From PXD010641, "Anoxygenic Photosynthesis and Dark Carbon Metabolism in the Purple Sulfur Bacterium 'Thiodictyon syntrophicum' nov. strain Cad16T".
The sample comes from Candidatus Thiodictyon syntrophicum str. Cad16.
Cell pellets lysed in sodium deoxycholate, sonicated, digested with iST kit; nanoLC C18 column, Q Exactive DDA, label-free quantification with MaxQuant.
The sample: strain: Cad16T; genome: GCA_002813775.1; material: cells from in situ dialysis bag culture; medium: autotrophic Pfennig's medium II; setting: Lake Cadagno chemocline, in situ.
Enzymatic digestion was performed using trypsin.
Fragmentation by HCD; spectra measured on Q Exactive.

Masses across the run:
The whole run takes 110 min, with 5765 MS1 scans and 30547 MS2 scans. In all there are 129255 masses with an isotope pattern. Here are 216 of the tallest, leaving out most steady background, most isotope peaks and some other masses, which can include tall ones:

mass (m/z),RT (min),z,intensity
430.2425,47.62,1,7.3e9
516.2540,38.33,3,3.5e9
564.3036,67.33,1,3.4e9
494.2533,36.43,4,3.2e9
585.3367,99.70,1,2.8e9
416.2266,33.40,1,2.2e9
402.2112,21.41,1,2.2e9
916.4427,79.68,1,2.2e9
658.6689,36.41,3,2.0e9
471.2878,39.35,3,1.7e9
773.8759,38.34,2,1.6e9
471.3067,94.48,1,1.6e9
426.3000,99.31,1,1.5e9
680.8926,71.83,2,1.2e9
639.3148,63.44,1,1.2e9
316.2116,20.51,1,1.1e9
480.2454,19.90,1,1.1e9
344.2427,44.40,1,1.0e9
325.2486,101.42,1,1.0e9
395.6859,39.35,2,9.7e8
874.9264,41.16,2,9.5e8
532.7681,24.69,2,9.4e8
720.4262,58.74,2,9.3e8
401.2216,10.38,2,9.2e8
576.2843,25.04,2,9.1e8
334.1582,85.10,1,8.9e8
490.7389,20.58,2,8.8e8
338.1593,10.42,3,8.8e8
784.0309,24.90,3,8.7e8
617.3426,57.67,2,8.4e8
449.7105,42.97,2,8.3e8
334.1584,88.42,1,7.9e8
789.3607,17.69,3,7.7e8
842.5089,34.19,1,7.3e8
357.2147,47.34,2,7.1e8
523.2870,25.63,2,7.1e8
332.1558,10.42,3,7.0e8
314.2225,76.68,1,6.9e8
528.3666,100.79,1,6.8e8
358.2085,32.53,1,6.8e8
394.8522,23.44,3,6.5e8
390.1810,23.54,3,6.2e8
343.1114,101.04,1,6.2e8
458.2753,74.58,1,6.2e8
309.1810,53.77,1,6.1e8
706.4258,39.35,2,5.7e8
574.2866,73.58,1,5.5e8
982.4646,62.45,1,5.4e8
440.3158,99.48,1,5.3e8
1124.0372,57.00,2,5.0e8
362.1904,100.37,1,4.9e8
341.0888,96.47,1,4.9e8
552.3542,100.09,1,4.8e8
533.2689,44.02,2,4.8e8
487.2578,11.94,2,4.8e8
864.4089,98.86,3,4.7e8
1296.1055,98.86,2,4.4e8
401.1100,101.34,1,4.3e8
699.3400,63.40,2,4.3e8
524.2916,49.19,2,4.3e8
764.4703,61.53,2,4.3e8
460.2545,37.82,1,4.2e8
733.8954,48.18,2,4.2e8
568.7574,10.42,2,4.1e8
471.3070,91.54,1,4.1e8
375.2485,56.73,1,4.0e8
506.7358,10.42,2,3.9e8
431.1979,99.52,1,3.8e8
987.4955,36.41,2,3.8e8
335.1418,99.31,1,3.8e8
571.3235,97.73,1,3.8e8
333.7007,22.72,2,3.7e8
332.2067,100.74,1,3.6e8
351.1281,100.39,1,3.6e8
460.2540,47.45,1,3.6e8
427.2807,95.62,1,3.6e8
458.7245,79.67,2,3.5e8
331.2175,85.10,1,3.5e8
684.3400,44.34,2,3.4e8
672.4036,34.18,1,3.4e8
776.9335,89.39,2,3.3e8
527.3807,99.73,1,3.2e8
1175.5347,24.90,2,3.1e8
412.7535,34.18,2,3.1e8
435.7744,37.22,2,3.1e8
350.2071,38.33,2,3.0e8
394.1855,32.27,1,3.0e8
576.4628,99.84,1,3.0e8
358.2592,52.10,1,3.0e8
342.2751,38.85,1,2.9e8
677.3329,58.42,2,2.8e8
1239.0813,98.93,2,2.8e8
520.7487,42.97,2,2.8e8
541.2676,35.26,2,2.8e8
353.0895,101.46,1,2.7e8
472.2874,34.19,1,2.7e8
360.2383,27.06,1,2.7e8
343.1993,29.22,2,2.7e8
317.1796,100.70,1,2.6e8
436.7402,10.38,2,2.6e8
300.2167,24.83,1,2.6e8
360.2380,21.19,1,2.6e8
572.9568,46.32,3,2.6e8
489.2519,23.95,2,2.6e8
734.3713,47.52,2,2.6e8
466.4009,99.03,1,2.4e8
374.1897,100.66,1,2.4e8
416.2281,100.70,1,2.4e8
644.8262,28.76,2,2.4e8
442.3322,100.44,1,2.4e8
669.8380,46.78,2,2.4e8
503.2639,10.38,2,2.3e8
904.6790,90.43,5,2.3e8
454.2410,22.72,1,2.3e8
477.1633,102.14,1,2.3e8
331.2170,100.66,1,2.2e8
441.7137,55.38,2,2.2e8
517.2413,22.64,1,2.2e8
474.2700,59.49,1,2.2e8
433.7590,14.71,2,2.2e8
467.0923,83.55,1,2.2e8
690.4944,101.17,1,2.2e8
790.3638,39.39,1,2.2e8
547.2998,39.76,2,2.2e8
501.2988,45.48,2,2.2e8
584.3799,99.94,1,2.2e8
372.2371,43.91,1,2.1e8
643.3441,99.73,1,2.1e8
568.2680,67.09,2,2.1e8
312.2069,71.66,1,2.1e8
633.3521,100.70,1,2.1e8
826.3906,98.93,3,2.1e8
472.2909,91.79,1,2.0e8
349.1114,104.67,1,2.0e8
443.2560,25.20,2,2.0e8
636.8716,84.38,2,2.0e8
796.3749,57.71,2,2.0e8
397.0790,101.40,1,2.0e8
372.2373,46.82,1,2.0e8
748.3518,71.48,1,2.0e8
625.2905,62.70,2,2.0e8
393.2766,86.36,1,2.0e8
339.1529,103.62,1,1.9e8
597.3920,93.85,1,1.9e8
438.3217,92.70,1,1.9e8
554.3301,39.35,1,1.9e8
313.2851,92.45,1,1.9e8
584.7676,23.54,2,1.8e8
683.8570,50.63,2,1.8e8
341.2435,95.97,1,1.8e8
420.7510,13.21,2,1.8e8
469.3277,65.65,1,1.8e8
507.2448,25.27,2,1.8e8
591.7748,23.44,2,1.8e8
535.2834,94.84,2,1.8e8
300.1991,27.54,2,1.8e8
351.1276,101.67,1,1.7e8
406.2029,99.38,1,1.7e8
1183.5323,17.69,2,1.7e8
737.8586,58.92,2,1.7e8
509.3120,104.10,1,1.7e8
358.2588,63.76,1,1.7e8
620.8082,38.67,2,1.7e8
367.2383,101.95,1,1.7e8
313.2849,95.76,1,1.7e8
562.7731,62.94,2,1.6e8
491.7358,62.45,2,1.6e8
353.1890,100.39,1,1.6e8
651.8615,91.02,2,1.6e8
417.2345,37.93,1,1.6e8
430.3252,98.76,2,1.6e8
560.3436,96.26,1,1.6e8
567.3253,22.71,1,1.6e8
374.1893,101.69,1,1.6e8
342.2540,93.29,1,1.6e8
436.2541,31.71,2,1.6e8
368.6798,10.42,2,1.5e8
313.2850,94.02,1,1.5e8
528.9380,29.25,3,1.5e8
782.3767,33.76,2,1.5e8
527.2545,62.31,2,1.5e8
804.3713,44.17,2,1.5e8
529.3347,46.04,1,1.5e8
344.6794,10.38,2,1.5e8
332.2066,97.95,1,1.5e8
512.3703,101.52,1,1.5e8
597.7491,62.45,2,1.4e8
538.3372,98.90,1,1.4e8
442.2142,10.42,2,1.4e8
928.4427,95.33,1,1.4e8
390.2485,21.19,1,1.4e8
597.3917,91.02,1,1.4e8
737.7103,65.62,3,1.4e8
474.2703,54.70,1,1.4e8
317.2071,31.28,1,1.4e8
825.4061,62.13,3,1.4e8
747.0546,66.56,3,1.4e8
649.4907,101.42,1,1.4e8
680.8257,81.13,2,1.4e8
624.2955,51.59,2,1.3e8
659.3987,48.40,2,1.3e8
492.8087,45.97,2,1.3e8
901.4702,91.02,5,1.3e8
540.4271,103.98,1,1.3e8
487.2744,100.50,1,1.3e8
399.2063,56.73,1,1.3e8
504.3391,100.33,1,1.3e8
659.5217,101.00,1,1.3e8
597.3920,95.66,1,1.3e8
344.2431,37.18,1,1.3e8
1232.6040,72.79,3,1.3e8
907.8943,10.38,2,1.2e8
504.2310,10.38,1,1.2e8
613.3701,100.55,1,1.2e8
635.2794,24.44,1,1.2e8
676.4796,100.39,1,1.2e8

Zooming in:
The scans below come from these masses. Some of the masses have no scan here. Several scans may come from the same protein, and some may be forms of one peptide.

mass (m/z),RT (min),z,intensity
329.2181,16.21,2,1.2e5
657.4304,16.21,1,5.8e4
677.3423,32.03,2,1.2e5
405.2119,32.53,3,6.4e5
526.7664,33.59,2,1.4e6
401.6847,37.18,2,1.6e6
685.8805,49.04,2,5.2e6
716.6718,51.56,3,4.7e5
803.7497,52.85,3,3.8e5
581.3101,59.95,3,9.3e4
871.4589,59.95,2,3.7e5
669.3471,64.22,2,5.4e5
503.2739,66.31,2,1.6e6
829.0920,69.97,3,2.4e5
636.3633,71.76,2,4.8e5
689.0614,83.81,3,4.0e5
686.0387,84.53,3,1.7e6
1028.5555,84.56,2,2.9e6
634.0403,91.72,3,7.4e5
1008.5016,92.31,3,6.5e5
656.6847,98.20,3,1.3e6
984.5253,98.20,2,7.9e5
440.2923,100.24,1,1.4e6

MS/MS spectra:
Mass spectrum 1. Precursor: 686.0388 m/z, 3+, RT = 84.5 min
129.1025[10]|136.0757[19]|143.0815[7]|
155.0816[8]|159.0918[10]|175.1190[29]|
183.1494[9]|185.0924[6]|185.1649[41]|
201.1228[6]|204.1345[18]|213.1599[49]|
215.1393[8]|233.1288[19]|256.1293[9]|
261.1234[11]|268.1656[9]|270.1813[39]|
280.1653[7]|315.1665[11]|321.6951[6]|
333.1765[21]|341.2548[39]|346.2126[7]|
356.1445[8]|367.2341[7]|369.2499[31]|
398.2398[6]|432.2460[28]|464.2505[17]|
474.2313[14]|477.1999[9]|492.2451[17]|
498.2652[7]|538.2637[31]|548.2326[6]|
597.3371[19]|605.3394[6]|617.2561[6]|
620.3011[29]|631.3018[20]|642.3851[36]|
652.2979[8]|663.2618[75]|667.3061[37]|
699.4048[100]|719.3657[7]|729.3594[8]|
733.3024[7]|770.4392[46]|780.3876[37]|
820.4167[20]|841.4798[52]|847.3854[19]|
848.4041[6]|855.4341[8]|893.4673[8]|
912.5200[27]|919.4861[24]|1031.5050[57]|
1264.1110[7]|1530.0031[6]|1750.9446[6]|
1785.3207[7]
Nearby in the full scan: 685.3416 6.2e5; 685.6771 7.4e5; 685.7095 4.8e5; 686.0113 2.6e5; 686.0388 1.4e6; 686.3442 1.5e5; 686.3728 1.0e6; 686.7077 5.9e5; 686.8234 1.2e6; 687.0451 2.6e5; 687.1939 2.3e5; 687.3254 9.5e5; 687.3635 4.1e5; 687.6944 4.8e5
Interpretation: LVGVPYTDADIAAAGPLVEGK, probability 0.99
Source protein: Cytochrome-c oxidase, cbb3-type subunit II (THSYN_08765, A0A2K8U630, Candidatus Thiodictyon)
Labelled peaks:
| m/z | ion |
|---|---|
| 129.1025 | y1-H2O |
| 136.0757 | Imm-Y |
| 143.0815 | int AA |
| 155.0816 | int GP |
| 185.1649 | a2 |
| 204.1345 | y2 |
| 213.1599 | b2 |
| 233.1288 | int PY-CO |
| 261.1234 | int PY |
| 268.1656 | int GPL |
| 270.1813 | b3 |
| 315.1665 | y3-H2O |
| 321.6951 | y6²⁺ |
| 333.1765 | y3 |
| 341.2548 | a4 |
| 367.2341 | int GPLV |
| 369.2499 | b4 |
| 432.2460 | y4 |
| 477.1999 | int PYTD |
| 548.2326 | int PYTDA |
| 642.3851 | y6 |
| 663.2618 | int PYTDAD |
| 699.4048 | y7 |
| 770.4392 | y8 |
| 841.4798 | y9 |
| 912.5200 | y10 |
| 1031.5050 | b10 |

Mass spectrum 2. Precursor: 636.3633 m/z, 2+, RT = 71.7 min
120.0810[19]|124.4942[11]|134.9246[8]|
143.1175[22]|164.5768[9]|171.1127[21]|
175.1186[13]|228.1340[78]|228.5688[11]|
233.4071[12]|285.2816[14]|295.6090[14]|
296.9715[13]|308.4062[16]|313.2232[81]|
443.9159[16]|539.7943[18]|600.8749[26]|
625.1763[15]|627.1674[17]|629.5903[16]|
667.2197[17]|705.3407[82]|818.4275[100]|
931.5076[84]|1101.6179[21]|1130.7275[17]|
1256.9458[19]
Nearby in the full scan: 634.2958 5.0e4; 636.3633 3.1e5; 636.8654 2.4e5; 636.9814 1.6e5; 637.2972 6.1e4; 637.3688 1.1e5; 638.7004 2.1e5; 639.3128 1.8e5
Interpretation: GLGLILSNDELK, probability 0.90
Source protein: Metal-transporting ATPase (THSYN_26480, A0A2K8UF06, Candidatus Thiodictyon)
Labelled peaks:
| m/z | ion |
|---|---|
| 143.1175 | a2 |
| 171.1127 | b2 |
| 228.1340 | b3 |
| 705.3407 | y6 |
| 818.4275 | y7 |
| 931.5076 | y8 |
| 1101.6179 | y10 |

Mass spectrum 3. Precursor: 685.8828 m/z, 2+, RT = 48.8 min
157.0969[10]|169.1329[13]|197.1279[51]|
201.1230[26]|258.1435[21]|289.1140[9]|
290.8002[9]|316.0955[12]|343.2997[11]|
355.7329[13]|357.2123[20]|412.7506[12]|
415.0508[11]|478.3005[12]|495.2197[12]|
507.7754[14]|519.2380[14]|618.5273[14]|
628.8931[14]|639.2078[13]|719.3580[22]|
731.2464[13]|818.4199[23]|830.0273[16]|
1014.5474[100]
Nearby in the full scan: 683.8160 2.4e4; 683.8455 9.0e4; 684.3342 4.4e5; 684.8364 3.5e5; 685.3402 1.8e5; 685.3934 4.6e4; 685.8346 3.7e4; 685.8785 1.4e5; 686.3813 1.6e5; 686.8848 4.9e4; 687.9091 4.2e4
Interpretation: VGVTPVVTVDEAGK, probability 0.90
Source protein: Cytochrome-c oxidase, cbb3-type subunit II (THSYN_08765, A0A2K8U630, Candidatus Thiodictyon)
Labelled peaks:
| m/z | ion |
|---|---|
| 157.0969 | b2 |
| 169.1329 | int PV-CO |
| 197.1279 | int PV |
| 201.1230 | int VT |
| 258.1435 | y3-NH3 |
| 357.2123 | b4 |
| 507.7754 | y10²⁺ |
| 519.2380 | y5 |
| 719.3580 | y7 |
| 818.4199 | y8 |
| 1014.5474 | y10 |

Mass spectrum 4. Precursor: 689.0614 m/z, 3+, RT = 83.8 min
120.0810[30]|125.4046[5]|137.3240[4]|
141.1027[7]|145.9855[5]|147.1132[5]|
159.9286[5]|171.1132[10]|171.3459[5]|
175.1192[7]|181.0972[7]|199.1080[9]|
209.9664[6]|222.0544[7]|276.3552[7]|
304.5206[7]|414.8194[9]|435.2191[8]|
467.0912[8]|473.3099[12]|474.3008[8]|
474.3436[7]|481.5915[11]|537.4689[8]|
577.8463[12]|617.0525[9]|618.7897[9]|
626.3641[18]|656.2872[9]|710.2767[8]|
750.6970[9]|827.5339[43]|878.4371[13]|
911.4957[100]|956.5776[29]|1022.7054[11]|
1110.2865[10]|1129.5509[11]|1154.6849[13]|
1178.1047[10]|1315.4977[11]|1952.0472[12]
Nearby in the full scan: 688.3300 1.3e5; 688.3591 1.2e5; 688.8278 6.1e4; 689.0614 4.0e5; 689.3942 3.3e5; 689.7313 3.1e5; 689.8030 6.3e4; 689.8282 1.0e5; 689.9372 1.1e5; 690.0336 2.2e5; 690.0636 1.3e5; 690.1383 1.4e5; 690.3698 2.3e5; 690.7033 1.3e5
Interpretation: IRDGALIGDPTEGALLALAAK, probability 0.90
Source protein: Metal-transporting ATPase (THSYN_26480, A0A2K8UF06, Candidatus Thiodictyon)
Labelled peaks:
| m/z | ion |
|---|---|
| 147.1132 | y1 |
| 171.1132 | int IG |
| 181.0972 | int PT-H2O |
| 199.1080 | int PT |
| 473.3099 | y5 |
| 577.8463 | y12²⁺ |
| 626.3641 | b6 |
| 827.5339 | y9 |
| 911.4957 | b9 |
| 956.5776 | y10 |
| 1154.6849 | y12 |

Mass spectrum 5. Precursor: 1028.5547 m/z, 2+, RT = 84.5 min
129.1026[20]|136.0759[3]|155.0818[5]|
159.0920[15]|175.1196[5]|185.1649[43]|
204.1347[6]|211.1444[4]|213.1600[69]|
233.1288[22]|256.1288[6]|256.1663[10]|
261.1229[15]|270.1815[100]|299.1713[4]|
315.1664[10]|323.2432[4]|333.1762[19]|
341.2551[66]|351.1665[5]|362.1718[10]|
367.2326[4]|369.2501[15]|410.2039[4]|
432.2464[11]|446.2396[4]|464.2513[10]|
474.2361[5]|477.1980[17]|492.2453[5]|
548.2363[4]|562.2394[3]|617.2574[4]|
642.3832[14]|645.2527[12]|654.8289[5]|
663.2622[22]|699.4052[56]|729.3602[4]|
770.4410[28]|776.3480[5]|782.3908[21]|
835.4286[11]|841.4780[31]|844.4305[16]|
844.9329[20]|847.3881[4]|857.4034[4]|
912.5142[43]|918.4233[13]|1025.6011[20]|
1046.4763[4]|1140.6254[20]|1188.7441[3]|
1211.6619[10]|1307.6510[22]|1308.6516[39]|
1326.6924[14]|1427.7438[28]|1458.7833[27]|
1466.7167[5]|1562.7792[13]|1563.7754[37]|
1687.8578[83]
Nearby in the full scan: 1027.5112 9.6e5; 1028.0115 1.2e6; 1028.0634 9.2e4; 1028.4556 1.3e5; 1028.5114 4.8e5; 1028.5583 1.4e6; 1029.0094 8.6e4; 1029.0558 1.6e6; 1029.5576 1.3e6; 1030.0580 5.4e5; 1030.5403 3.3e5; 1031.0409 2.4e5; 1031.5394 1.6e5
The same neutral mass as scan 1, in a different charge state and at about the same time. Recurring here: scan 1's y2, y3, y4, y6, y7, y8, y9 and y10.
Interpretation: LVGVPYTDADIAAAGPLVEGK, probability 0.99
Source protein: Cytochrome-c oxidase, cbb3-type subunit II (THSYN_08765, A0A2K8U630, Candidatus Thiodictyon)
Labelled peaks:
| m/z | ion |
|---|---|
| 129.1026 | y1-H2O |
| 136.0759 | Imm-Y |
| 155.0818 | int GP |
| 185.1649 | a2 |
| 204.1347 | y2 |
| 211.1444 | int PL |
| 213.1600 | b2 |
| 233.1288 | int PY-CO |
| 256.1663 | int VGV |
| 261.1229 | int PY |
| 270.1815 | b3 |
| 315.1664 | y3-H2O |
| 333.1762 | y3 |
| 341.2551 | a4 |
| 362.1718 | int PYT |
| 367.2326 | int GPLV |
| 369.2501 | b4 |
| 432.2464 | y4 |
| 477.1980 | int PYTD |
| 548.2363 | int PYTDA |
| 642.3832 | y6 |
| 663.2622 | int PYTDAD |
| 699.4052 | y7 |
| 770.4410 | y8 |
| 835.4286 | y17-H2O²⁺ |
| 841.4780 | y9 |
| 844.4305 | y17²⁺ |
| 844.9329 | y17²⁺ iso1 |
| 912.5142 | y10 |
| 1025.6011 | y11 |
| 1140.6254 | y12 |
| 1211.6619 | y13 |
| 1326.6924 | y14 |
| 1427.7438 | y15 |
| 1687.8578 | y17 |

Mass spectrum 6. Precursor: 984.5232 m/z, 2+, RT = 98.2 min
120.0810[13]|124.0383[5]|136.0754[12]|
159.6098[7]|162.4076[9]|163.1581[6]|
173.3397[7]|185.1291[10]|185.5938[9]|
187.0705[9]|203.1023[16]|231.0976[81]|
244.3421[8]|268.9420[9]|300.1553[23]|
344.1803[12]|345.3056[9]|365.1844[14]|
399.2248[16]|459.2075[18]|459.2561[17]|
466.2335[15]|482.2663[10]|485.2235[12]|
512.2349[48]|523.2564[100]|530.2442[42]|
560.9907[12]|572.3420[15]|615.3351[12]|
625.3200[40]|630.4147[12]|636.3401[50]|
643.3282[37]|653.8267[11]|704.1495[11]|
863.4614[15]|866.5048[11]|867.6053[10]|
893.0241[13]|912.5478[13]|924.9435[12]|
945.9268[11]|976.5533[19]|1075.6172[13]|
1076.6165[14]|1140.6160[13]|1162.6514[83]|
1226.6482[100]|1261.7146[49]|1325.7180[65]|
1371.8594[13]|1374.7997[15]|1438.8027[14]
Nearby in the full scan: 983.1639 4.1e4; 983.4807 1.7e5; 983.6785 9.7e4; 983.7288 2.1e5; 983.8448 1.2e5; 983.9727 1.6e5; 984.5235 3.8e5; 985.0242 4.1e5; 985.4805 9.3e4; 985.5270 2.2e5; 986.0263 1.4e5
Interpretation: TELDALVSYLQVLGTM(ox)AK, probability 0.99
Source protein: Cytochrome-c oxidase, cbb3-type subunit II (THSYN_08765, A0A2K8U630, Candidatus Thiodictyon)
Labelled peaks:
| m/z | ion |
|---|---|
| 136.0754 | Imm-Y |
| 185.1291 | int AL |
| 187.0705 | int DA |
| 203.1023 | a2 |
| 231.0976 | b2 |
| 300.1553 | int LDA |
| 344.1803 | b3 |
| 365.1844 | y3 |
| 399.2248 | int DALV |
| 459.2075 | b4 |
| 459.2561 | y5-CH4SO |
| 466.2335 | y4 |
| 512.2349 | b5-H2O |
| 523.2564 | y5 |
| 530.2442 | b5 |
| 572.3420 | y6-CH4SO |
| 615.3351 | a6 |
| 625.3200 | b6-H2O |
| 636.3401 | y6 |
| 643.3282 | b6 |
| 863.4614 | y8 |
| 912.5478 | y9-CH4SO |
| 976.5533 | y9 |
| 1075.6172 | y10-CH4SO |
| 1076.6165 | y10-CH4SO iso1 |
| 1162.6514 | y11-CH4SO |
| 1226.6482 | y11 |
| 1261.7146 | y12-CH4SO |
| 1325.7180 | y12 |
| 1374.7997 | y13-CH4SO |
| 1438.8027 | y13 |

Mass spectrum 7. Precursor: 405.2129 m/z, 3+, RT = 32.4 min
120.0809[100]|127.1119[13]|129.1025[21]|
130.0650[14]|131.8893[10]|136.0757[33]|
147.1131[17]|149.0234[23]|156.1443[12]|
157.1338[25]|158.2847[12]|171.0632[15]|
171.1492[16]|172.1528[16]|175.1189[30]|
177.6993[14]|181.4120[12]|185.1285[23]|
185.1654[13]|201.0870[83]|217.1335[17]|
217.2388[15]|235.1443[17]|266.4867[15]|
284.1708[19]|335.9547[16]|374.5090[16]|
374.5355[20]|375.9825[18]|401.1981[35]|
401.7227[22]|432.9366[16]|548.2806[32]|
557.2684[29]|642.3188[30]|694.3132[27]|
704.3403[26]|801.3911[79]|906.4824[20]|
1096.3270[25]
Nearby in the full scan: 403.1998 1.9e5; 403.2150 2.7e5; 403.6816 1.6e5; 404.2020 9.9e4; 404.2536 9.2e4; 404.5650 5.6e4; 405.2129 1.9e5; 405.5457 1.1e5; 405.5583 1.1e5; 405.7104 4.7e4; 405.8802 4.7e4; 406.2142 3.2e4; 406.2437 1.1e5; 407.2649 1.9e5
Interpretation: IAEVPFDSAHK, probability 0.99
Source protein: Metal-transporting ATPase (THSYN_26480, A0A2K8UF06, Candidatus Thiodictyon)
Labelled peaks:
| m/z | ion |
|---|---|
| 120.0809 | Imm-F |
| 129.1025 | y1-H2O |
| 147.1131 | y1 |
| 157.1338 | a2 |
| 185.1285 | b2 |
| 284.1708 | y2 |
| 401.1981 | y7²⁺ |
| 557.2684 | y5 |
| 704.3403 | y6 |
| 801.3911 | y7 |

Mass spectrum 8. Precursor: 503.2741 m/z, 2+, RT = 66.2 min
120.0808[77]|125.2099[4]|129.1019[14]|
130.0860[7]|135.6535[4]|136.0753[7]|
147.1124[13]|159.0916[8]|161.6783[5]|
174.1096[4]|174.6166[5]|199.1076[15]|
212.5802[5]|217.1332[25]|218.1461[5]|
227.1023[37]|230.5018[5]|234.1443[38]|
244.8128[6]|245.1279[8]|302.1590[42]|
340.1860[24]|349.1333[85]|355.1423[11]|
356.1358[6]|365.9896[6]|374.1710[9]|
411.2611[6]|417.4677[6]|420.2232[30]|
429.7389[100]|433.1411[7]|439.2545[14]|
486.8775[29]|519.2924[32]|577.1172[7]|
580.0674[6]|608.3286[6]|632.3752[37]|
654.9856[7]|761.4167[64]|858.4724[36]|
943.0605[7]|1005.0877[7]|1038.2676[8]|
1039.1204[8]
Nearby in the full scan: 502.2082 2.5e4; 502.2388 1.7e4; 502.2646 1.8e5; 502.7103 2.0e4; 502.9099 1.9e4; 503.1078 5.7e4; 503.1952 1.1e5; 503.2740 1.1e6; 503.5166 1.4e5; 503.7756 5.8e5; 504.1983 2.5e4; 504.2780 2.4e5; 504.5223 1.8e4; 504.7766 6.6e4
Interpretation: FPEIVWSK, probability 0.99
Source protein: Cytochrome-c oxidase, cbb3-type subunit II (THSYN_08765, A0A2K8U630, Candidatus Thiodictyon)
Labelled peaks:
| m/z | ion |
|---|---|
| 120.0808 | Imm-F |
| 129.1019 | y1-H2O |
| 130.0860 | y1-NH3 |
| 147.1124 | y1 |
| 159.0916 | Imm-W |
| 199.1076 | int PE-CO |
| 217.1332 | a2 |
| 227.1023 | int PE |
| 234.1443 | y2 |
| 245.1279 | b2 |
| 340.1860 | int PEI |
| 374.1710 | b3 |
| 420.2232 | y3 |
| 429.7389 | y7²⁺ |
| 439.2545 | int PEIV |
| 519.2924 | y4 |
| 632.3752 | y5 |
| 761.4167 | y6 |
| 858.4724 | y7 |

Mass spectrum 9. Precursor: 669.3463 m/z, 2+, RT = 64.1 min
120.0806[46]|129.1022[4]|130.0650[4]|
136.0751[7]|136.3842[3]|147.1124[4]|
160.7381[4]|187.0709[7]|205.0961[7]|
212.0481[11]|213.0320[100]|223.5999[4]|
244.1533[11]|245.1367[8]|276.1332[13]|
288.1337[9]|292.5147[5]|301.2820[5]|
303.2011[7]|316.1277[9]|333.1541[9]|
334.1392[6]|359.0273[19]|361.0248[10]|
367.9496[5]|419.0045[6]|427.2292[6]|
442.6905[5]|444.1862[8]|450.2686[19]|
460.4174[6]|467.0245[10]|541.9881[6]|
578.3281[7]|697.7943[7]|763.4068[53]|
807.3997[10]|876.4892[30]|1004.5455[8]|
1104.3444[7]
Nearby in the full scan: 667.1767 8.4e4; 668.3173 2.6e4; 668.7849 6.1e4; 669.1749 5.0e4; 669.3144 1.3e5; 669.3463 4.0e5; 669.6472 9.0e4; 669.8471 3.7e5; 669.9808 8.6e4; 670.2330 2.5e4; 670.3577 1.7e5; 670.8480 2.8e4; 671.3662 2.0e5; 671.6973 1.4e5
Interpretation: EGFQINAQFGVK, probability 0.99
Source protein: Osmotically inducible protein OsmC (THSYN_06815, A0A2K8U541, Candidatus Thiodictyon)
Labelled peaks:
| m/z | ion |
|---|---|
| 120.0806 | Imm-F |
| 129.1022 | y1-H2O |
| 147.1124 | y1 |
| 187.0709 | b2 |
| 205.0961 | int GF |
| 276.1332 | int FQ |
| 303.2011 | y3 |
| 316.1277 | b3-H2O |
| 333.1541 | int GFQ |
| 334.1392 | b3 |
| 427.2292 | int QINA |
| 444.1862 | b4-H2O |
| 450.2686 | y4 |
| 578.3281 | y5 |
| 763.4068 | y7 |
| 876.4892 | y8 |
| 1004.5455 | y9 |

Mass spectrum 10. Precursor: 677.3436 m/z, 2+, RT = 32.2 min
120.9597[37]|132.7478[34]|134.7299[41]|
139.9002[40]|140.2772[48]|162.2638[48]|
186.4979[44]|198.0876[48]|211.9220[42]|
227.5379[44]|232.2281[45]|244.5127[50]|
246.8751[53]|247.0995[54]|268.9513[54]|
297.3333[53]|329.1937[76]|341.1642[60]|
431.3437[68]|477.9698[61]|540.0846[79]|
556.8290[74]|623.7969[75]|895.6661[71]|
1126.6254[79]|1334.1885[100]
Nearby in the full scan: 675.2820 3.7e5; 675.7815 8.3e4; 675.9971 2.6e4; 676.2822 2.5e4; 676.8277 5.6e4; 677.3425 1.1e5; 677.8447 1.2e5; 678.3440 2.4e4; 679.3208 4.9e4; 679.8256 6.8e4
Interpretation: unidentified

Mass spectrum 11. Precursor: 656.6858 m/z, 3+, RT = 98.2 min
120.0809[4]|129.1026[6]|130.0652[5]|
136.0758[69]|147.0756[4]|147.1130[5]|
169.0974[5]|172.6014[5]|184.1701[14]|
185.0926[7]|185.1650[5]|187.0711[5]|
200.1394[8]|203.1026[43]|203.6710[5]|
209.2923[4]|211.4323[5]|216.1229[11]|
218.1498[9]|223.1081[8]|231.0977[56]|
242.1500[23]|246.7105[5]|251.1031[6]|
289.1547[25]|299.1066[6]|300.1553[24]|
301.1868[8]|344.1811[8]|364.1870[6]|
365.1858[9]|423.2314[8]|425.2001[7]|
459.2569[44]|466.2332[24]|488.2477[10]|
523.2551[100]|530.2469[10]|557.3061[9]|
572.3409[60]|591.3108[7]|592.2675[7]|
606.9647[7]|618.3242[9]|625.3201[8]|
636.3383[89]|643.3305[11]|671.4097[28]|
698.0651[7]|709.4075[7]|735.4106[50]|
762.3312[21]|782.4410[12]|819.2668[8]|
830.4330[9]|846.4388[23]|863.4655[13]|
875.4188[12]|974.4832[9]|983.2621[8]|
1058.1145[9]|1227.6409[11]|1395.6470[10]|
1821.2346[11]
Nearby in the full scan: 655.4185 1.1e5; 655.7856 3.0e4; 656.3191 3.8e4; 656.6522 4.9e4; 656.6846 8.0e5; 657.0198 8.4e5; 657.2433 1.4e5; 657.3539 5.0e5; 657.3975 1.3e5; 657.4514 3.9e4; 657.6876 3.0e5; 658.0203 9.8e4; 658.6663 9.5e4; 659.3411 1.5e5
The same neutral mass as scan 6, at another charge and at about the same time. The peaks in common include scan 6's b3, b5, b6, y3, y4, y5, y6 and y8.
Interpretation: TELDALVSYLQVLGTM(ox)AK, probability 0.99
Source protein: Cytochrome-c oxidase, cbb3-type subunit II (THSYN_08765, A0A2K8U630, Candidatus Thiodictyon)
Labelled peaks:
| m/z | ion |
|---|---|
| 129.1026 | y1-H2O |
| 136.0758 | Imm-Y |
| 147.1130 | y1 |
| 187.0711 | int DA |
| 200.1394 | y2-H2O |
| 203.1026 | a2 |
| 218.1498 | y2 |
| 223.1081 | int SY-CO |
| 231.0977 | b2 |
| 242.1500 | int LQ |
| 251.1031 | int SY |
| 300.1553 | int LDA |
| 301.1868 | y3-CH4SO |
| 344.1811 | b3 |
| 364.1870 | int SYL |
| 365.1858 | y3 |
| 423.2314 | y8-H2O²⁺ |
| 459.2569 | y5-CH4SO |
| 466.2332 | y4 |
| 523.2551 | y5 |
| 530.2469 | b5 |
| 572.3409 | y6-CH4SO |
| 618.3242 | y6-H2O |
| 625.3201 | b6-H2O |
| 636.3383 | y6 |
| 643.3305 | b6 |
| 671.4097 | y7-CH4SO |
| 735.4106 | y7 |
| 846.4388 | y8-NH3 |
| 863.4655 | y8 |
| 974.4832 | b9-H2O |

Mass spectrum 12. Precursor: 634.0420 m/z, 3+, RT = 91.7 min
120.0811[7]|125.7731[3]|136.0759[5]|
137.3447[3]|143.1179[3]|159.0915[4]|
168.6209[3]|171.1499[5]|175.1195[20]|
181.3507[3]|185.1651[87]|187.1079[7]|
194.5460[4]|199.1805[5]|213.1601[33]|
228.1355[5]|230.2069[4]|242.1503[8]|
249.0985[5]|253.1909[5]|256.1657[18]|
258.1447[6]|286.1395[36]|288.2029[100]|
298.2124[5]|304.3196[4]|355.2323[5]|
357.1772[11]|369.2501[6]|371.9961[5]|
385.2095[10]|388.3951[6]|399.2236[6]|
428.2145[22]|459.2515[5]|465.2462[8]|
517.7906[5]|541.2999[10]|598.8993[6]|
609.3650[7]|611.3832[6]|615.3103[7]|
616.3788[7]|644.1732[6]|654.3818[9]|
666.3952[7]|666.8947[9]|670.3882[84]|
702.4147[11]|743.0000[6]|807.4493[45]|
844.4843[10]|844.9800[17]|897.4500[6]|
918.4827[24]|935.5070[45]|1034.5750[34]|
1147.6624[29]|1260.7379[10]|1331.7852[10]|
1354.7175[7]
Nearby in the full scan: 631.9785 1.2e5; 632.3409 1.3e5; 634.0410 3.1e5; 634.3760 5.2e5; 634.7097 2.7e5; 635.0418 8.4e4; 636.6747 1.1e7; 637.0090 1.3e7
Interpretation: VLDGLAALLVQHPGLDLR, probability 0.99
Source protein: Metal-transporting ATPase (THSYN_26480, A0A2K8UF06, Candidatus Thiodictyon)
Labelled peaks:
| m/z | ion |
|---|---|
| 175.1195 | y1 |
| 185.1651 | a2 |
| 213.1601 | b2 |
| 228.1355 | int VQ |
| 242.1503 | int GLA |
| 256.1657 | int LAA |
| 286.1395 | int LDG |
| 288.2029 | y2 |
| 298.2124 | int ALL |
| 357.1772 | int DGLA |
| 369.2501 | int LAAL |
| 385.2095 | b4 |
| 399.2236 | int LDGL |
| 459.2515 | y8-H2O²⁺ |
| 517.7906 | y9²⁺ |
| 666.3952 | y12²⁺ |
| 666.8947 | y12²⁺ iso1 |
| 670.3882 | y6 |
| 807.4493 | y7 |
| 844.4843 | y16²⁺ |
| 844.9800 | y16²⁺ iso1 |
| 918.4827 | y8-NH3 |
| 935.5070 | y8 |
| 1034.5750 | y9 |
| 1147.6624 | y10 |
| 1260.7379 | y11 |
| 1331.7852 | y12 |

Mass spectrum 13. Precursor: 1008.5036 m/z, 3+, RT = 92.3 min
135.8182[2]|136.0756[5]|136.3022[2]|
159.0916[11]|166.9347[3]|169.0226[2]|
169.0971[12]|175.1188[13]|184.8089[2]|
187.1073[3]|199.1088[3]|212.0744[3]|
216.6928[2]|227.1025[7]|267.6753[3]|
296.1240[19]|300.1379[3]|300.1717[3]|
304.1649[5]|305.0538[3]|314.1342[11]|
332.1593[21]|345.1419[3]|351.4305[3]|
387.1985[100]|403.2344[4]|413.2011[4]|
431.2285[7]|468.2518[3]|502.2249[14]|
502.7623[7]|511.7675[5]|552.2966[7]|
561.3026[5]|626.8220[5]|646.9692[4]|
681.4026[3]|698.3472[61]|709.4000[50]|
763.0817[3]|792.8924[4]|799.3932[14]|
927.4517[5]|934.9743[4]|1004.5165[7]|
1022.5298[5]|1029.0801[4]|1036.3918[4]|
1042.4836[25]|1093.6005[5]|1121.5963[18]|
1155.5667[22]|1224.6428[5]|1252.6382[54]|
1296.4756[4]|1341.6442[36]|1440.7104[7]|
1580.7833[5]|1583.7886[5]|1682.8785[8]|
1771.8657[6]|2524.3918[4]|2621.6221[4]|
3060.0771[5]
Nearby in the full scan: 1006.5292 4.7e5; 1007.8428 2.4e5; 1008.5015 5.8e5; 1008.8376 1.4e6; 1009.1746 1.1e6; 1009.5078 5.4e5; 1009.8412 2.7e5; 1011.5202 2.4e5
Interpretation: RPQDLVPESVMPAYVWLDQTPVDPDR, probability 0.99
Source protein: Cytochrome-c oxidase, cbb3-type subunit II (THSYN_08765, A0A2K8U630, Candidatus Thiodictyon)
Labelled peaks:
| m/z | ion |
|---|---|
| 136.0756 | Imm-Y |
| 159.0916 | Imm-W |
| 169.0971 | int PA |
| 175.1188 | y1 |
| 187.1073 | int SV |
| 199.1088 | int TP |
| 227.1025 | int PE |
| 296.1240 | int PES-H2O |
| 300.1379 | int MPA |
| 300.1717 | int WL |
| 314.1342 | int PES |
| 332.1593 | int PAY |
| 345.1419 | int DQT |
| 387.1985 | y3 |
| 413.2011 | int VPES |
| 431.2285 | int PAYV |
| 468.2518 | b8²⁺ |
| 502.2249 | y4 |
| 502.7623 | b9-H2O²⁺ |
| 511.7675 | b9²⁺ |
| 552.2966 | b10-H2O²⁺ |
| 561.3026 | b10²⁺ |
| 626.8220 | b11²⁺ |
| 681.4026 | a6 |
| 698.3472 | y6 |
| 709.4000 | b6 |
| 799.3932 | y7 |
| 927.4517 | y8 |
| 934.9743 | b16²⁺ |
| 1004.5165 | b9-H2O |
| 1022.5298 | b9 |
| 1042.4836 | y9 |
| 1093.6005 | a10 |
| 1121.5963 | b10 |
| 1155.5667 | y10 |
| 1224.6428 | a11 |
| 1252.6382 | b11 |
| 1341.6442 | y11 |
| 1440.7104 | y12 |
| 1583.7886 | b14 |
| 1771.8657 | y15 |

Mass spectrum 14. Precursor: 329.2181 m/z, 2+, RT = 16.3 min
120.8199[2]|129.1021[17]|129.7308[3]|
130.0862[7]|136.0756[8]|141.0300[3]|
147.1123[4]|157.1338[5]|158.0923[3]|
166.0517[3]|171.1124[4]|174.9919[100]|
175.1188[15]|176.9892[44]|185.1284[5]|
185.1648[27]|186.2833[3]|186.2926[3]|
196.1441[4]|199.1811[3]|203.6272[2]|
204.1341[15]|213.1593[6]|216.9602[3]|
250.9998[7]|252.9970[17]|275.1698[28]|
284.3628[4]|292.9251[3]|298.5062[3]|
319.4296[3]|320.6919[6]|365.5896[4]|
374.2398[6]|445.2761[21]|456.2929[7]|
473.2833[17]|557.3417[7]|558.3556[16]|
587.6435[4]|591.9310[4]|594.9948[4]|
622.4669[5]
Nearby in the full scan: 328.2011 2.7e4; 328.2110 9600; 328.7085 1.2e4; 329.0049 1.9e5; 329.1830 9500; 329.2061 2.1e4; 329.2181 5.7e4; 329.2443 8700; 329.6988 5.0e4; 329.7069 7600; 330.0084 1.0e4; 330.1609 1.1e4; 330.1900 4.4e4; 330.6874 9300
Interpretation: VLAVAGK, probability 0.99
Source protein: Metal-transporting ATPase (THSYN_26480, A0A2K8UF06, Candidatus Thiodictyon)
Labelled peaks:
| m/z | ion |
|---|---|
| 129.1021 | y1-H2O |
| 130.0862 | y1-NH3 |
| 147.1123 | y1 |
| 185.1648 | a2 |
| 204.1341 | y2 |
| 213.1593 | b2 |
| 275.1698 | y3 |
| 374.2398 | y4 |
| 445.2761 | y5 |
| 558.3556 | y6 |

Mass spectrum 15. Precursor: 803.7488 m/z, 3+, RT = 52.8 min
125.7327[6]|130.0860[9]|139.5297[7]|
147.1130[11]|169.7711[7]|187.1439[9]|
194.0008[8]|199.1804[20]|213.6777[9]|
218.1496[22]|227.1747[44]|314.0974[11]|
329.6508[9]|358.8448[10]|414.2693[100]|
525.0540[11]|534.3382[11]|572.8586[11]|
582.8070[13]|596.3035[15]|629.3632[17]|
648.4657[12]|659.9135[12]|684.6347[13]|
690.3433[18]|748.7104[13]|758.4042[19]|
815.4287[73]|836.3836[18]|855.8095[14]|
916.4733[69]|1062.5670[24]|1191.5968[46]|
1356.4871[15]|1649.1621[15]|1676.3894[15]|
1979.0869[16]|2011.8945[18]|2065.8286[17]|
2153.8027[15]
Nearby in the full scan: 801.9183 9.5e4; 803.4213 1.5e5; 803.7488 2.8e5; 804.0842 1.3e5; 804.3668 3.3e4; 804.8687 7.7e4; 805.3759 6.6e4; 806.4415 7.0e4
Interpretation: LLVAHNGEIDESTLTGESQPVAK via the M+1 peak, probability 0.99
Source protein: Metal-transporting ATPase (THSYN_26480, A0A2K8UF06, Candidatus Thiodictyon)
Labelled peaks:
| m/z | ion |
|---|---|
| 130.0860 | y1-NH3 |
| 147.1130 | y1 |
| 199.1804 | a2 |
| 218.1496 | y2 |
| 227.1747 | b2 |
| 414.2693 | y4 |
| 534.3382 | b5 |
| 596.3035 | b11²⁺ |
| 629.3632 | y6 |
| 690.3433 | b13²⁺ |
| 758.4042 | y7 |
| 815.4287 | y8 |
| 916.4733 | y9 |
| 1062.5670 | b10 |
| 1191.5968 | b11 |

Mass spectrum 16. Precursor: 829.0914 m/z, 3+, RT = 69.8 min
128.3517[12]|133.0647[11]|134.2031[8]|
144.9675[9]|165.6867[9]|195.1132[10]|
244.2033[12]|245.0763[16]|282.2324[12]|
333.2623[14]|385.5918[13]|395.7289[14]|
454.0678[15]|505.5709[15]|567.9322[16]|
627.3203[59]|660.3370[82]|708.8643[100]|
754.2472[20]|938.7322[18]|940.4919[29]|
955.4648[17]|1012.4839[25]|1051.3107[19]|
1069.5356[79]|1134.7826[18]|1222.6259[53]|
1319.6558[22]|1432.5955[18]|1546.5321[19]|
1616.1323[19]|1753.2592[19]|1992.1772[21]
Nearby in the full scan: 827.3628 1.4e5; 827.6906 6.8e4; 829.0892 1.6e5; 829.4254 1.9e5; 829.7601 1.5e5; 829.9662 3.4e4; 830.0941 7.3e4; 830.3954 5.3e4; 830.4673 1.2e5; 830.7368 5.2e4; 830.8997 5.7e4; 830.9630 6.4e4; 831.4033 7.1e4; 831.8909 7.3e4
Interpretation: RVPDLLMDEPPPLGEQAGPNPSR, probability 0.90
Source protein: Osmotically inducible protein OsmC (THSYN_06815, A0A2K8U541, Candidatus Thiodictyon)
Labelled peaks:
| m/z | ion |
|---|---|
| 195.1132 | int PP |
| 245.0763 | int DE |
| 627.3203 | y6 |
| 660.3370 | y13²⁺ |
| 708.8643 | y14²⁺ |
| 940.4919 | b8 |
| 955.4648 | y9 |
| 1012.4839 | y10 |
| 1069.5356 | b9 |
| 1222.6259 | y12 |
| 1319.6558 | y13 |

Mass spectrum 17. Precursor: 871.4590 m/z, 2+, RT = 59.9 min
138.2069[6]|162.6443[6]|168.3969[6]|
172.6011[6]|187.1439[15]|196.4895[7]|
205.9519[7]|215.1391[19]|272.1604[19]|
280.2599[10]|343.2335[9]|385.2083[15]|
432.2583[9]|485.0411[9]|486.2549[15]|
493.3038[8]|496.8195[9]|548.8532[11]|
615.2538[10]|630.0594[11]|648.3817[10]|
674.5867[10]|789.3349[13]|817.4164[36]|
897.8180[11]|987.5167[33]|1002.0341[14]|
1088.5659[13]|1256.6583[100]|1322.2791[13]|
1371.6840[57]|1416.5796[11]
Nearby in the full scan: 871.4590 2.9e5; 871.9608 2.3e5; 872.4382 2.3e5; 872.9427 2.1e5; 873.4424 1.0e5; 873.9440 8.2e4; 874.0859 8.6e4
Interpretation: TLGVDPATGLTGAQVGER, probability 0.90
Source protein: Metal-transporting ATPase (THSYN_26480, A0A2K8UF06, Candidatus Thiodictyon)
Labelled peaks:
| m/z | ion |
|---|---|
| 187.1439 | a2 |
| 215.1391 | b2 |
| 272.1604 | b3 |
| 385.2083 | int LGVD |
| 486.2549 | b5 |
| 817.4164 | y8 |
| 987.5167 | y10 |
| 1088.5659 | y11 |
| 1256.6583 | y13 |
| 1371.6840 | y14 |

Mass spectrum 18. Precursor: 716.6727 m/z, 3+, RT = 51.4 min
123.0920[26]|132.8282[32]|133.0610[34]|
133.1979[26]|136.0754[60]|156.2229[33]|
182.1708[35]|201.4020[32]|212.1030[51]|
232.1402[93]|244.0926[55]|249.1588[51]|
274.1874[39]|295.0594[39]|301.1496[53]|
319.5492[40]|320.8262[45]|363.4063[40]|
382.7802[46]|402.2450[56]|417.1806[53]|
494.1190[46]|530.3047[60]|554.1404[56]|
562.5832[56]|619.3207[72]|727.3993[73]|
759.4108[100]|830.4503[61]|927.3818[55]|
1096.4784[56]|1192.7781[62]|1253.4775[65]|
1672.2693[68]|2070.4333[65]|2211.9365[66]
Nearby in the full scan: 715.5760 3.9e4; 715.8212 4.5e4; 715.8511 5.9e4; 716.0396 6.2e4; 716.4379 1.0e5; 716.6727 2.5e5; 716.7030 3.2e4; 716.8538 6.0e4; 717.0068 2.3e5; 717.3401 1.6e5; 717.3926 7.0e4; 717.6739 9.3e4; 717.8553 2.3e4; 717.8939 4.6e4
Interpretation: GGPLSESAQSAM(ox)DAATQQGLGR, probability 0.90
Source protein: Uncharacterized protein (THSYN_22500, A0A2K8UCX6, Candidatus Thiodictyon)
Labelled peaks:
| m/z | ion |
|---|---|
| 212.1030 | b3 |
| 232.1402 | y2 |
| 301.1496 | int ATQ |
| 402.2450 | y4 |
| 530.3047 | y5 |
| 759.4108 | y7 |
| 830.4503 | y8 |

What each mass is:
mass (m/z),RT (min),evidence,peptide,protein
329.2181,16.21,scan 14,VLAVAGK,Metal-transporting ATPase (A0A2K8UF06)
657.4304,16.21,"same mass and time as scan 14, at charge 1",VLAVAGK,Metal-transporting ATPase (A0A2K8UF06)
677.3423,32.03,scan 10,no label,-
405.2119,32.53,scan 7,IAEVPFDSAHK,Metal-transporting ATPase (A0A2K8UF06)
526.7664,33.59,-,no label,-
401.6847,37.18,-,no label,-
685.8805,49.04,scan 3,VGVTPVVTVDEAGK,"Cytochrome-c oxidase, cbb3-type subunit II (A0A2K8U630)"
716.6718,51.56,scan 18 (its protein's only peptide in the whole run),GGPLSESAQSAM(ox)DAATQQGLGR,Uncharacterized protein (A0A2K8UCX6) (rests on one peptide)
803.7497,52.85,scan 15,LLVAHNGEIDESTLTGESQPVAK via the M+1 peak,Metal-transporting ATPase (A0A2K8UF06)
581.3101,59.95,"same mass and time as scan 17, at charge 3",TLGVDPATGLTGAQVGER,Metal-transporting ATPase (A0A2K8UF06)
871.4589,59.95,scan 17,TLGVDPATGLTGAQVGER,Metal-transporting ATPase (A0A2K8UF06)
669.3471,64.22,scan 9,EGFQINAQFGVK,Osmotically inducible protein OsmC (A0A2K8U541)
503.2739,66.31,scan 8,FPEIVWSK,"Cytochrome-c oxidase, cbb3-type subunit II (A0A2K8U630)"
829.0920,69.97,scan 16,RVPDLLMDEPPPLGEQAGPNPSR,Osmotically inducible protein OsmC (A0A2K8U541)
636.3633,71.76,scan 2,GLGLILSNDELK,Metal-transporting ATPase (A0A2K8UF06)
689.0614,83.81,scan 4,IRDGALIGDPTEGALLALAAK,Metal-transporting ATPase (A0A2K8UF06)
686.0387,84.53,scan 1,LVGVPYTDADIAAAGPLVEGK,"Cytochrome-c oxidase, cbb3-type subunit II (A0A2K8U630)"
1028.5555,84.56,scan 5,LVGVPYTDADIAAAGPLVEGK,"Cytochrome-c oxidase, cbb3-type subunit II (A0A2K8U630)"
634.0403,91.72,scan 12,VLDGLAALLVQHPGLDLR,Metal-transporting ATPase (A0A2K8UF06)
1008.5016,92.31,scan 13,RPQDLVPESVMPAYVWLDQTPVDPDR,"Cytochrome-c oxidase, cbb3-type subunit II (A0A2K8U630)"
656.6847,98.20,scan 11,TELDALVSYLQVLGTM(ox)AK,"Cytochrome-c oxidase, cbb3-type subunit II (A0A2K8U630)"
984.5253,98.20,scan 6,TELDALVSYLQVLGTM(ox)AK,"Cytochrome-c oxidase, cbb3-type subunit II (A0A2K8U630)"
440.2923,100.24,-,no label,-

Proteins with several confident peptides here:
- Scans 1, 3, 5, 6, 8, 11 and 13: 5 peptides of Cytochrome-c oxidase, cbb3-type subunit II (THSYN_08765, A0A2K8U630, Candidatus Thiodictyon). These scans cover residues 53-74, 166-191 and 218-256 of its 265 residues.
- Scans 2, 4, 7, 12, 14, 15 and 17: 7 peptides of Metal-transporting ATPase (THSYN_26480, A0A2K8UF06, Candidatus Thiodictyon). These scans cover residues 19-36, 157-179, 391-411, 426-436, 497-503, 1054-1065 and 1080-1097 of its 1171 residues.
- Scans 9 and 16: 2 peptides of Osmotically inducible protein OsmC (THSYN_06815, A0A2K8U541, Candidatus Thiodictyon). These scans cover residues 15-49 of its 153 residues.